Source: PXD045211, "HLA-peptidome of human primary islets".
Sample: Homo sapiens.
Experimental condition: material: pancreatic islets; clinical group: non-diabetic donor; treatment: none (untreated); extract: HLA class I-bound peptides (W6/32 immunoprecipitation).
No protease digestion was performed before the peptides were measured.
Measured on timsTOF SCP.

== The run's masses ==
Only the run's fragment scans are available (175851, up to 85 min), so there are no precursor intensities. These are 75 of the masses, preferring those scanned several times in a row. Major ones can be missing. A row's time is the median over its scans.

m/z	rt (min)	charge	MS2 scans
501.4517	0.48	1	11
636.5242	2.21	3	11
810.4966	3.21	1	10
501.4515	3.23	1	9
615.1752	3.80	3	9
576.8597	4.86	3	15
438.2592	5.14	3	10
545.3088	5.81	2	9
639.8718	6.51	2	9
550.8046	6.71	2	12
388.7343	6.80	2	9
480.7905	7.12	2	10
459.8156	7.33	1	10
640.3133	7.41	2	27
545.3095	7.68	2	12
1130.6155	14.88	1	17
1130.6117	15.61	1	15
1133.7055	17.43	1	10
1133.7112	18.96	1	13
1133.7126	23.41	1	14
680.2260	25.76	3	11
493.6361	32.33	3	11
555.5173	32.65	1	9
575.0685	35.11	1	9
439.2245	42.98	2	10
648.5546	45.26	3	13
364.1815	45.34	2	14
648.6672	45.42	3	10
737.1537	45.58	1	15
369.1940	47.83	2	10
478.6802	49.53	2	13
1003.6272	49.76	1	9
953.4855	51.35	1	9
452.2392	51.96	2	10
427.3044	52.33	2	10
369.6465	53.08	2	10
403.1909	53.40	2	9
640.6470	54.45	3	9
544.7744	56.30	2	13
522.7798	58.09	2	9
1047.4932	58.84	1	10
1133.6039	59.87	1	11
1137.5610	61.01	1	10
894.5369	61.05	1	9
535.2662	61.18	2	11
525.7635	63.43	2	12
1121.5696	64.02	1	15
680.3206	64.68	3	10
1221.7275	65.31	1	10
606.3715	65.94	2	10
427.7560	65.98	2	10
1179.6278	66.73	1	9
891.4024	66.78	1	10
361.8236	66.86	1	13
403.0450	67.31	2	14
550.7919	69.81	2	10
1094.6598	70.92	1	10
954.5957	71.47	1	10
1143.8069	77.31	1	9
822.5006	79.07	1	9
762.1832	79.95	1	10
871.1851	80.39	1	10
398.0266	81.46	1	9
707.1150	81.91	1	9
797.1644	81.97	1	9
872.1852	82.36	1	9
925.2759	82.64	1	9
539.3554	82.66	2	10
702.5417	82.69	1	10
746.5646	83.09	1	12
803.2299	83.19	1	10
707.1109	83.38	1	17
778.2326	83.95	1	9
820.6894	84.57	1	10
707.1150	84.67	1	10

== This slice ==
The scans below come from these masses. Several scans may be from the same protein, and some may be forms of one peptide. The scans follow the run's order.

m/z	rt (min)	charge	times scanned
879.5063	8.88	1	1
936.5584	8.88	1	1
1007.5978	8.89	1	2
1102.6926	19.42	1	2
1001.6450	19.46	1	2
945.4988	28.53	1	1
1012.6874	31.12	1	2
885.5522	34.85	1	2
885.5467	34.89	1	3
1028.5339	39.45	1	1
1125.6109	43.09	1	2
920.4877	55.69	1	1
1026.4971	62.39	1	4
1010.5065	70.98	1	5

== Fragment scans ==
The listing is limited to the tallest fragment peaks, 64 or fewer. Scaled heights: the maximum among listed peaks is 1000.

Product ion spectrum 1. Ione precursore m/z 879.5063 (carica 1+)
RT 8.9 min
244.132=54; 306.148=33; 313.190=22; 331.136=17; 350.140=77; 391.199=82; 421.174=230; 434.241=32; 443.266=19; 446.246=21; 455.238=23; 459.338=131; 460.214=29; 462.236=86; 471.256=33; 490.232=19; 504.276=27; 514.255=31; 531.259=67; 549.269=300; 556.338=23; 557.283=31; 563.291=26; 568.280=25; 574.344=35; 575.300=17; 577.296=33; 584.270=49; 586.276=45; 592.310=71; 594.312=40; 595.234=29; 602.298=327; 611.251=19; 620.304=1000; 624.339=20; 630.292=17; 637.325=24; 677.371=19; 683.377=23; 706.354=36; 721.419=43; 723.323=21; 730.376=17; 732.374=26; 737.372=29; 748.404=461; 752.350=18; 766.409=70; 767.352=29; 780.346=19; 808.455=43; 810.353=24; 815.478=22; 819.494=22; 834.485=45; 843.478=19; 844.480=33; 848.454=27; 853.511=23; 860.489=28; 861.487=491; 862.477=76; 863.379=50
Hits:
1) ASFDKAKL, 99%
Assignments: y4 at 459.338; y5 at 574.344; y6 at 721.419; y7 at 808.455; b3 at 306.148; b4 at 421.174; b5 at 549.269; b6 at 620.304; b7 at 748.404; y5-H2O at 556.338; b5-H2O at 531.259; b6-H2O at 602.298; b7-H2O at 730.376; a6 at 592.310; p-H2O at 861.487; p-NH3 at 862.477; internal DK at 244.132; internal SFD at 350.140; internal FDK at 391.199; internal DKAK at 443.266; internal FDKA at 462.236

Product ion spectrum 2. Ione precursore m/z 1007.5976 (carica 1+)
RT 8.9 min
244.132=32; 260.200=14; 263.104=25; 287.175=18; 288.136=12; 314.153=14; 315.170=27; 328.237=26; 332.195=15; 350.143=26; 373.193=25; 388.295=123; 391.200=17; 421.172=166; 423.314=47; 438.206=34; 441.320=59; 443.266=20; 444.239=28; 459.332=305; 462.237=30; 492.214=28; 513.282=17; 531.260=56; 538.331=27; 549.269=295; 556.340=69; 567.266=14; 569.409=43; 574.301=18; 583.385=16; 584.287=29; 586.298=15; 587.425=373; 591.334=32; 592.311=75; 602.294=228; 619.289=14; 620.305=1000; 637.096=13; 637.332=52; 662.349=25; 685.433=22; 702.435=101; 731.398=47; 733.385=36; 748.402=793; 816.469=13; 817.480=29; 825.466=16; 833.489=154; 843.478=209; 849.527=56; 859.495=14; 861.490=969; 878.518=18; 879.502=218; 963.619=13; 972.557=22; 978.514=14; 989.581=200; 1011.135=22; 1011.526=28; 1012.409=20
Compared with scan 1, the neutral mass is about 128.09 Da heavier. Shared peaks include scan 1's b4, b5, b6 and b7. Moved by the same mass: that scan's y4 to 587.425 (y5 here), y6 to 849.527 (y7 here).
Hits:
1) ASFDKAKLK, 99%
Assignments: y2 at 260.200; y3 at 388.295; y4 at 459.332; y5 at 587.425; y7 at 849.527; b4 at 421.172; b5 at 549.269; b6 at 620.305; b7 at 748.402; b8 at 861.490; y4-H2O at 441.320; y6-NH3 at 685.433; b5-H2O at 531.260; b6-H2O at 602.294; b8-H2O at 843.478; a6 at 592.311; a8 at 833.489; p-H2O at 989.581; internal DK at 244.132; internal FD at 263.104; internal DKA at 315.170; internal KAK at 328.237; internal FDK at 391.200; internal DKAK at 443.266; internal FDKA at 462.237

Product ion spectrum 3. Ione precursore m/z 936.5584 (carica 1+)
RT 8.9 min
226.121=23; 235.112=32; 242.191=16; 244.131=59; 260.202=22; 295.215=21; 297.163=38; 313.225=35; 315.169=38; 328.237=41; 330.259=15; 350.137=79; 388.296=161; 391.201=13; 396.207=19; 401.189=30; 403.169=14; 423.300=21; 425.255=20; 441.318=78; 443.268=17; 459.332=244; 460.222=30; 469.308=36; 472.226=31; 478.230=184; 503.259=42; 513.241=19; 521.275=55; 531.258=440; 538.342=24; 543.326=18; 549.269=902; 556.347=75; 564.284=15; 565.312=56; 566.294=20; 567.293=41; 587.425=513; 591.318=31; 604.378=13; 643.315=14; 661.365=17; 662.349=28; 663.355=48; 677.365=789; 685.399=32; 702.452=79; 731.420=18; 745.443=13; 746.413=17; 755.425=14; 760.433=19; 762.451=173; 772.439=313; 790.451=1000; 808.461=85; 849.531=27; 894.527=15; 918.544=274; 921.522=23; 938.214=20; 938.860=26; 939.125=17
Compared with scan 2, the neutral mass is about 71.04 Da lighter. Shared peaks include that scan's y2, y3, y4, y5 and y7. Shifted by that mass: scan 2's b4 to 350.137 (b3 here), b5 to 478.230 (b4 here), b6 to 549.269 (b5 here), b7 to 677.365 (b6 here), b8 to 790.451 (b7 here).
Hits:
1) SFDKAKLK, 99%
Assignments: y2 at 260.202; y3 at 388.296; y4 at 459.332; y5 at 587.425; y6 at 702.452; y7 at 849.531; b2 at 235.112; b3 at 350.137; b4 at 478.230; b5 at 549.269; b6 at 677.365; b7 at 790.451; y2-H2O at 242.191; y4-H2O at 441.318; b4-H2O at 460.222; b5-H2O at 531.258; b7-H2O at 772.439; a5 at 521.275; a7 at 762.451; p-H2O at 918.544; internal DK at 244.131; internal AKL at 313.225; internal DKA at 315.169; internal KAK at 328.237; internal FDK at 391.201; internal DKAK at 443.268

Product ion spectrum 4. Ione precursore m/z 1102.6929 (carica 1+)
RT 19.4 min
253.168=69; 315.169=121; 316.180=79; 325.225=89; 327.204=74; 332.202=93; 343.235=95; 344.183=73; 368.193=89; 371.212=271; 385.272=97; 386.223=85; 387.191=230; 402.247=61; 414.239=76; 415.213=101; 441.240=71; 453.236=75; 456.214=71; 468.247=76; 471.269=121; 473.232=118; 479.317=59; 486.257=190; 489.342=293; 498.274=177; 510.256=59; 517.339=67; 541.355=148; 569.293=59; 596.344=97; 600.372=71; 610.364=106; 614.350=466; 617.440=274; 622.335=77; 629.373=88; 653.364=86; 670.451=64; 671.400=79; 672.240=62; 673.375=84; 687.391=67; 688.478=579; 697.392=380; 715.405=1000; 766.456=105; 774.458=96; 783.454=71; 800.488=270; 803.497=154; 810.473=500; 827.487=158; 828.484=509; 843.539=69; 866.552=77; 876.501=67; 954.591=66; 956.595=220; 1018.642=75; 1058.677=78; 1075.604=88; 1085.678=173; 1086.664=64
Hits:
1) TVVDAKTLKK, 99%
Assignments: y4 at 489.342; y5 at 617.440; y6 at 688.478; y7 at 803.497; b4 at 415.213; b5 at 486.257; b6 at 614.350; b7 at 715.405; b8 at 828.484; b9 at 956.595; y6-H2O at 670.451; b5-H2O at 468.247; b6-H2O at 596.344; b7-H2O at 697.392; b8-H2O at 810.473; a8 at 800.488; p-NH3 at 1085.678; internal DAK at 315.169; internal KTL-H2O at 325.225; internal KTL at 343.235; internal VDAK at 414.239; p-NH3 isotope at 1086.664

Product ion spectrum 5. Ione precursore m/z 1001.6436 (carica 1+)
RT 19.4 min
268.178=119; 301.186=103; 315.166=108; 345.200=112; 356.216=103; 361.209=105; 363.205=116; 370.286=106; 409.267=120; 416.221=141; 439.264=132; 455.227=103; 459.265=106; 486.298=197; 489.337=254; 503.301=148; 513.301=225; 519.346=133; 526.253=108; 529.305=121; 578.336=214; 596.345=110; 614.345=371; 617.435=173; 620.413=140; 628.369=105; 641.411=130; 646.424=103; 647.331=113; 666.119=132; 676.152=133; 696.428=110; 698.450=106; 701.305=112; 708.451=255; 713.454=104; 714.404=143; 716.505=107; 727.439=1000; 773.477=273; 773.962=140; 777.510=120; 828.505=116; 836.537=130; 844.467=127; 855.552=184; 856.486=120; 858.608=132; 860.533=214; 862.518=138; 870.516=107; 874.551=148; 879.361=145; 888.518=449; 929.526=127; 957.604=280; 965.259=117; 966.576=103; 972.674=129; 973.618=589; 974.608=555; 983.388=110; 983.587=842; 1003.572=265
Relative to scan 4, this peptide measures about 101.05 Da lighter. Recurring here: scan 4's y4 and y5. Moved by the same mass: that scan's b6 to 513.301 (b5 here), b7 to 614.345 (b6 here), b8 to 727.439 (b7 here), b9 to 855.552 (b8 here).
Hits:
1) VVDAKTLKK, 99%
Assignments: y4 at 489.337; y5 at 617.435; b5 at 513.301; b6 at 614.345; b7 at 727.439; b8 at 855.552; y3-H2O at 370.286; b6-H2O at 596.345; internal AKT at 301.186; internal DAK at 315.166

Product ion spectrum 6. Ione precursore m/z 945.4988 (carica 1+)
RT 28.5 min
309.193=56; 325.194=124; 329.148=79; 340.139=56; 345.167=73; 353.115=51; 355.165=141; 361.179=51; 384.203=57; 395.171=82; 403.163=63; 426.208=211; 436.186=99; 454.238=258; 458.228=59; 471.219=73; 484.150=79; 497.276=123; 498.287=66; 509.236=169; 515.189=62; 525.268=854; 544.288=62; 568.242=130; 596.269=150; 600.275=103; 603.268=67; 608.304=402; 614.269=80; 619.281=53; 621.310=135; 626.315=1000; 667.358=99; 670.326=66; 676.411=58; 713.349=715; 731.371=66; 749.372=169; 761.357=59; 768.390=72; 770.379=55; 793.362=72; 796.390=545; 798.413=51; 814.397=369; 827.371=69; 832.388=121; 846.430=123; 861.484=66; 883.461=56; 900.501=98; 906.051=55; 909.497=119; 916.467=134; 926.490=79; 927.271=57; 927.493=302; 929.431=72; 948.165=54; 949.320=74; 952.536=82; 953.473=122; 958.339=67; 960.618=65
Hits:
1) VPQEATSTL, 99%
Assignments: y6 at 621.310; y7 at 749.372; y8 at 846.430; b3 at 325.194; b4 at 454.238; b5 at 525.268; b6 at 626.315; b7 at 713.349; b8 at 814.397; y7-H2O at 731.371; b6-H2O at 608.304; b8-H2O at 796.390; a5 at 497.276; p-H2O at 927.493; internal QEA at 329.148; internal PQE at 355.165; internal ATST at 361.179; a5 isotope at 498.287

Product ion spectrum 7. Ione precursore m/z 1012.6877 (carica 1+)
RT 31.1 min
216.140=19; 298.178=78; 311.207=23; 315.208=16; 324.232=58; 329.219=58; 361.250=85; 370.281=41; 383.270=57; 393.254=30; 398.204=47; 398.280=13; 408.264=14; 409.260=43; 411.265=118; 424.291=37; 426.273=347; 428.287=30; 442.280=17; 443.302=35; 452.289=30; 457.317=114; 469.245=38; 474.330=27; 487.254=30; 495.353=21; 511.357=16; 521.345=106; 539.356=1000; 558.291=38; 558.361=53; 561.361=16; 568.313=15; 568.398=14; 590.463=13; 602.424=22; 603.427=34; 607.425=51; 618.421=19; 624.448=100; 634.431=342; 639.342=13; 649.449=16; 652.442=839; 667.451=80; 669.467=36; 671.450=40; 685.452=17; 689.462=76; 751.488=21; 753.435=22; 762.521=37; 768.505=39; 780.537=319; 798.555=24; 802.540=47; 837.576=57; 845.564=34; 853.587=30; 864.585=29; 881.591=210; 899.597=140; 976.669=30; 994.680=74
Hits:
1) IPLSKIKTL, 99%
Assignments: y3 at 361.250; y4 at 474.330; y5 at 602.424; y6 at 689.462; y7 at 802.540; y8 at 899.597; b3 at 324.232; b4 at 411.265; b5 at 539.356; b6 at 652.442; b7 at 780.537; b8 at 881.591; y4-NH3 at 457.317; y6-H2O at 671.450; b4-H2O at 393.254; b5-H2O at 521.345; b6-H2O at 634.431; b7-H2O at 762.521; a4 at 383.270; a5 at 511.357; a6 at 624.448; a8 at 853.587; p-H2O at 994.680; internal PLS at 298.178; internal LSK-H2O at 311.207; internal LSK at 329.219; internal KIK at 370.281; internal PLSK at 426.273; internal PLSKIK at 667.451

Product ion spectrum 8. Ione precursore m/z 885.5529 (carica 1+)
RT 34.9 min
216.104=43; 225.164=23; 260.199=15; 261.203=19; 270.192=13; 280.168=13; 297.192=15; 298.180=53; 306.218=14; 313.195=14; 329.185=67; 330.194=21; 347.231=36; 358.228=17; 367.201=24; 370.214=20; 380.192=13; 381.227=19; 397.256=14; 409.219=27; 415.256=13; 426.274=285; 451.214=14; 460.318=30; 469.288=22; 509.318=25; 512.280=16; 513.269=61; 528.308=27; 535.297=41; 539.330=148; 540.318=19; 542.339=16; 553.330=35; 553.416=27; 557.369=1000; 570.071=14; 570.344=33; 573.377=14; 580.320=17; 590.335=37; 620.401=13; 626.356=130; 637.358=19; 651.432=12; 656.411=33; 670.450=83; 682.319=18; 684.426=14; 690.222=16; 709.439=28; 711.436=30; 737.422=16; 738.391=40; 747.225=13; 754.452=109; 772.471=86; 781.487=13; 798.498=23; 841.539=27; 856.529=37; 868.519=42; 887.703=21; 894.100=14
Hits:
1) SQIPLSKI, 99%
Assignments: y2 at 260.199; y3 at 347.231; y4 at 460.318; y5 at 557.369; y6 at 670.450; b2 at 216.104; b3 at 329.185; b5 at 539.330; b6 at 626.356; b7 at 754.452; y7-NH3 at 781.487; b7-NH3 at 737.422; p-NH3 at 868.519; internal PLS-H2O at 280.168; internal PLS at 298.180; internal PLSK at 426.274; b3 isotope at 330.194

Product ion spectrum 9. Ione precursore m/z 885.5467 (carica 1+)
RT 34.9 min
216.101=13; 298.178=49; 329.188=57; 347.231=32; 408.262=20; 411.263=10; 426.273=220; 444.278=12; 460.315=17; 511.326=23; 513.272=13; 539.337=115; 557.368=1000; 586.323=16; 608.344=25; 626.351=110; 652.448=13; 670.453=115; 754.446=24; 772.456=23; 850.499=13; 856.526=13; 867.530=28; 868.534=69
The same precursor as scan 8 and at about the same time. Shared peaks include that scan's b3, b5, b6, b7, y3, y4, y5 and y6.
Hits:
1) SQIPLSKI, 99%
Assignments: y3 at 347.231; y4 at 460.315; y5 at 557.368; y6 at 670.453; b2 at 216.101; b3 at 329.188; b5 at 539.337; b6 at 626.351; b7 at 754.446; y6-H2O at 652.448; b6-H2O at 608.344; a5 at 511.326; p-H2O at 867.530; p-NH3 at 868.534; internal PLS at 298.178; internal IPLS at 411.263; internal PLSK at 426.273

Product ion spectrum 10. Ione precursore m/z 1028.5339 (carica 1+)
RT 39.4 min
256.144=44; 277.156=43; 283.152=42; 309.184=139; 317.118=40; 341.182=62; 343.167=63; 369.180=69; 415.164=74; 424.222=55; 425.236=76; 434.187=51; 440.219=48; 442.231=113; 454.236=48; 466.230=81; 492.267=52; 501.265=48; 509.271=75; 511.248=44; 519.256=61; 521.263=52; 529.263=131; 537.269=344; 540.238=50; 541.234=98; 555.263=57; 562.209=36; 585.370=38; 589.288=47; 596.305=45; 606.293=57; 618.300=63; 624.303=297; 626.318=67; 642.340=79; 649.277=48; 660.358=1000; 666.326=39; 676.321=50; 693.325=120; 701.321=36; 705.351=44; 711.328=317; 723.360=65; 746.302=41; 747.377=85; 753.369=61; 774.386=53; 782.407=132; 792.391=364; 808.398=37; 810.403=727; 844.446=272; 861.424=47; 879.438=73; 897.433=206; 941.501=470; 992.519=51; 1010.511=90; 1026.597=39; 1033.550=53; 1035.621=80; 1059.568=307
Hits:
1) SPPSPASSVSL, 99%
Assignments: y5 at 492.267; y7 at 660.358; y9 at 844.446; y10 at 941.501; b4 at 369.180; b5 at 466.230; b6 at 537.269; b7 at 624.303; b8 at 711.328; b9 at 810.403; b10 at 897.433; y7-H2O at 642.340; b6-H2O at 519.256; b7-H2O at 606.293; b8-H2O at 693.325; b9-H2O at 792.391; b10-H2O at 879.438; a4 at 341.182; a6 at 509.271; a7 at 596.305; a9 at 782.407; p-H2O at 1010.511; internal SPAS at 343.167; internal PSPAS at 440.219; internal PASSV at 442.231; internal PASSVS at 529.263

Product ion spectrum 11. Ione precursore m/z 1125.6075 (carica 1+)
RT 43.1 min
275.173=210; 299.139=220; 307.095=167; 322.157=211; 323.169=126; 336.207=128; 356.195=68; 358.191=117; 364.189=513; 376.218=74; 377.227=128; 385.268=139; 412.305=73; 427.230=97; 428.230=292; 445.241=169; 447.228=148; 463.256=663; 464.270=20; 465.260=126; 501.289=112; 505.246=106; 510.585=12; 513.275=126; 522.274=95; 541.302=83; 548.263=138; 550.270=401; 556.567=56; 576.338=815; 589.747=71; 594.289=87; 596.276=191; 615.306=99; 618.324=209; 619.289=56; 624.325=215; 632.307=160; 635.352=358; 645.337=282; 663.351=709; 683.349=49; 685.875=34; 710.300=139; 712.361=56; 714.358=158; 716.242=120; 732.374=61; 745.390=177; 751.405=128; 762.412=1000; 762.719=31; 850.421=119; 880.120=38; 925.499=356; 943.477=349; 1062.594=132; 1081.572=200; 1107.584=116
Hits:
1) SLYWLSTQK, 99%
Assignments: y2 at 275.173; y3 at 376.218; y4 at 463.256; y5 at 576.338; y6 at 762.412; y7 at 925.499; b3 at 364.189; b4 at 550.270; b5 at 663.351; y4-H2O at 445.241; y6-NH3 at 745.390; b5-H2O at 645.337; b6-H2O at 732.374; a4 at 522.274; a5 at 635.352; p-H2O at 1107.584

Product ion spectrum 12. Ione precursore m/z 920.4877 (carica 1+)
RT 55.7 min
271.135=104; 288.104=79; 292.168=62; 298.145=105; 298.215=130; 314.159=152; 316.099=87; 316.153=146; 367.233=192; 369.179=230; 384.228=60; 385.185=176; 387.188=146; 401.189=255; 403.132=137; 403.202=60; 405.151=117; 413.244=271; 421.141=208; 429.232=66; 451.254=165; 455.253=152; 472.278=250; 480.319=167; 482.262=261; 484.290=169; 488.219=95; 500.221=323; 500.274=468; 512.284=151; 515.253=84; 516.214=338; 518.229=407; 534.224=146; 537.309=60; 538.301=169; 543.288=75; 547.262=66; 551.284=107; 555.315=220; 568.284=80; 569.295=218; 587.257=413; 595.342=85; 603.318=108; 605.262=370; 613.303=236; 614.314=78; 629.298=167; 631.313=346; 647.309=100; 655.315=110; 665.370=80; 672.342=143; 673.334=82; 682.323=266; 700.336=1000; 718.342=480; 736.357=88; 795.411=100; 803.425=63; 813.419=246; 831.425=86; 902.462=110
Hits:
1) ALIDSMSLA, 99%
Assignments: y7 at 736.357; b3 at 298.215; b4 at 413.244; b5 at 500.274; b6 at 631.313; b7 at 718.342; b8 at 831.425; y4-H2O at 403.202; y6-H2O at 605.262; b5-H2O at 482.262; b6-H2O at 613.303; b7-H2O at 700.336; b8-H2O at 813.419; a5 at 472.278; a6 at 603.318; a8 at 803.425; p-H2O at 902.462; internal IDS-H2O at 298.145; internal IDS at 316.153; internal DSMS at 421.141; internal LIDS at 429.232; b6-H2O isotope at 614.314

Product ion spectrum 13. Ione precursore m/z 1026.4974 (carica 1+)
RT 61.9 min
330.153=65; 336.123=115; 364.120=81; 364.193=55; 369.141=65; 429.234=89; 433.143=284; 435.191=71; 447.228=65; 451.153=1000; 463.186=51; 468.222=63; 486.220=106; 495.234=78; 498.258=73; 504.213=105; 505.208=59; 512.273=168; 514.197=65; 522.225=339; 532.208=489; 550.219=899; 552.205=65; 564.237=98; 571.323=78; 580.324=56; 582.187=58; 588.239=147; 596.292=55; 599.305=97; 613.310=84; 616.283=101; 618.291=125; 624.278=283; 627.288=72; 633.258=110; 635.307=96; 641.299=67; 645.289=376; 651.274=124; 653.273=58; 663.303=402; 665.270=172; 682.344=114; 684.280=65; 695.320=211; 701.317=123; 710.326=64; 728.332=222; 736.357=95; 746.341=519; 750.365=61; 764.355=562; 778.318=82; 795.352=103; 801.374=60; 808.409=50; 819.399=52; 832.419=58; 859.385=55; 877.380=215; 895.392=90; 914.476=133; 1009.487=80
Hits:
1) SM(ox)TDVLTML, 99%
Assignments: y3 at 364.193; b3 at 336.123; b4 at 451.153; b5 at 550.219; b6 at 663.303; b7 at 764.355; b8 at 895.392; b4-H2O at 433.143; b5-CH4SO at 486.220; b5-H2O at 532.208; b6-CH4SO at 599.305; b6-H2O at 645.289; b7-H2O at 746.341; b8-H2O at 877.380; a5 at 522.225; a6 at 635.307; a7 at 736.357; internal M(ox)TD at 364.120; internal TDVL at 429.234; internal M(ox)TDV at 463.186

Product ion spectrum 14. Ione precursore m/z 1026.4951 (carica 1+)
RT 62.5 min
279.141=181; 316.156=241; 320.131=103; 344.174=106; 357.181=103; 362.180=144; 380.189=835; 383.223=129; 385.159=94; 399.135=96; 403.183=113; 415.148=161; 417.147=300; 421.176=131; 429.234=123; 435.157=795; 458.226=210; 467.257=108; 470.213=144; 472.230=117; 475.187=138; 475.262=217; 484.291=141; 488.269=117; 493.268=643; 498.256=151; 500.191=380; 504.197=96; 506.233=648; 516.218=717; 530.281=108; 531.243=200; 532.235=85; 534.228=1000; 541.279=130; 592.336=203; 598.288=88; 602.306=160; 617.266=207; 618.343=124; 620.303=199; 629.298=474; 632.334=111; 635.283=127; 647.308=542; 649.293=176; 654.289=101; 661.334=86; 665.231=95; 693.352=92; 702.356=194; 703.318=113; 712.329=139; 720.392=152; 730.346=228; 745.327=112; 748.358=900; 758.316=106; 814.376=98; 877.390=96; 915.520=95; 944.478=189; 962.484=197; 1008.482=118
Hits:
1) SMTDVLTM(ox)L, 99%
Assignments: y2 at 279.141; y3 at 380.189; y4 at 493.268; y5 at 592.336; b3 at 320.131; b4 at 435.157; b5 at 534.228; b6 at 647.308; b7 at 748.358; y3-H2O at 362.180; y4-H2O at 475.262; b4-H2O at 417.147; b5-H2O at 516.218; b6-H2O at 629.298; b7-H2O at 730.346; b8-H2O at 877.390; a5 at 506.233; p-CH4SO at 962.484; p-H2O at 1008.482; internal TDV at 316.156; internal TDVL at 429.234

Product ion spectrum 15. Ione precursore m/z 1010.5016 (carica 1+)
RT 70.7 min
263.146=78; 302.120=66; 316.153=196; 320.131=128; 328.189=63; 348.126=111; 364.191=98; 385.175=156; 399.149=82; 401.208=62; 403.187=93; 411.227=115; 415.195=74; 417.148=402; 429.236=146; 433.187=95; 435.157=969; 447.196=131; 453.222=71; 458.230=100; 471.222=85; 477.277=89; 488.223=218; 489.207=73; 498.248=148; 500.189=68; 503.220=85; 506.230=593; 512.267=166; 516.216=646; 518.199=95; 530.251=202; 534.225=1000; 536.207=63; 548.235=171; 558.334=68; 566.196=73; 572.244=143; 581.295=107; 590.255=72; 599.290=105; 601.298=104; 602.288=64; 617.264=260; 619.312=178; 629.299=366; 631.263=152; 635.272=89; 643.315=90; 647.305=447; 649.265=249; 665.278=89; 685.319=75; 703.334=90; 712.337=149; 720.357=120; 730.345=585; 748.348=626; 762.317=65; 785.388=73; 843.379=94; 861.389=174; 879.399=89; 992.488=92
Against scan 14, the neutral mass is about 15.99 Da lighter. The peaks in common include that scan's b3, b4, b5, b6 and b7. Shifted by that mass: that scan's y2 to 263.146, y3 to 364.191, y4 to 477.277.
Hits:
1) SMTDVLTML, 99%
Assignments: y2 at 263.146; y3 at 364.191; y4 at 477.277; b3 at 320.131; b4 at 435.157; b5 at 534.225; b6 at 647.305; b7 at 748.348; b8 at 879.399; y5-H2O at 558.334; b4-H2O at 417.148; b5-H2O at 516.216; b6-H2O at 629.299; b7-H2O at 730.345; b8-H2O at 861.389; a5 at 506.230; a6 at 619.312; a7 at 720.357; p-H2O at 992.488; internal TDV at 316.153; internal DVL at 328.189; internal MTD at 348.126; internal TDVL at 429.236; internal MTDV at 447.196

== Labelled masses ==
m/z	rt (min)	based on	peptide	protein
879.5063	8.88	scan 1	ASFDKAKL	TMSB10
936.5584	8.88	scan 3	SFDKAKLK	TMSB10
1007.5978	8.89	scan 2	ASFDKAKLK	TMSB10
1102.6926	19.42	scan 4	TVVDAKTLKK	XRCC5
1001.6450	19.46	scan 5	VVDAKTLKK	XRCC5
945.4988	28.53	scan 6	VPQEATSTL	KIAA1217
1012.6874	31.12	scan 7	IPLSKIKTL	XRCC5
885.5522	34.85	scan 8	SQIPLSKI	XRCC5
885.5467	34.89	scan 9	SQIPLSKI	XRCC5
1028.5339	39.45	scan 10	SPPSPASSVSL	KIAA1217
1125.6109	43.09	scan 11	SLYWLSTQK	TAF1B
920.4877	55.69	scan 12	ALIDSMSLA	XRCC5
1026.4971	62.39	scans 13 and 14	SMTDVLTM(ox)L	KIAA1217
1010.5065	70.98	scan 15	SMTDVLTML	KIAA1217

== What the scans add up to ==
- Scans 1, 2 and 3: 3 peptides of Thymosin beta-10 (TMSB10, P63313). These scans cover residues 11-19 of its 44 residues.
- Scans 4, 5, 7, 8, 9 and 12: 5 peptides of X-ray repair cross-complementing protein 5 (XRCC5, P13010). These scans cover residues 277-286, 456-464 and 526-536 of its 732 residues.
- Scans 6, 10, 13, 14 and 15: 3 peptides of Sickle tail protein homolog (KIAA1217, Q5T5P2). These scans cover residues 809-817, 919-927 and 1896-1906 of its 1943 residues.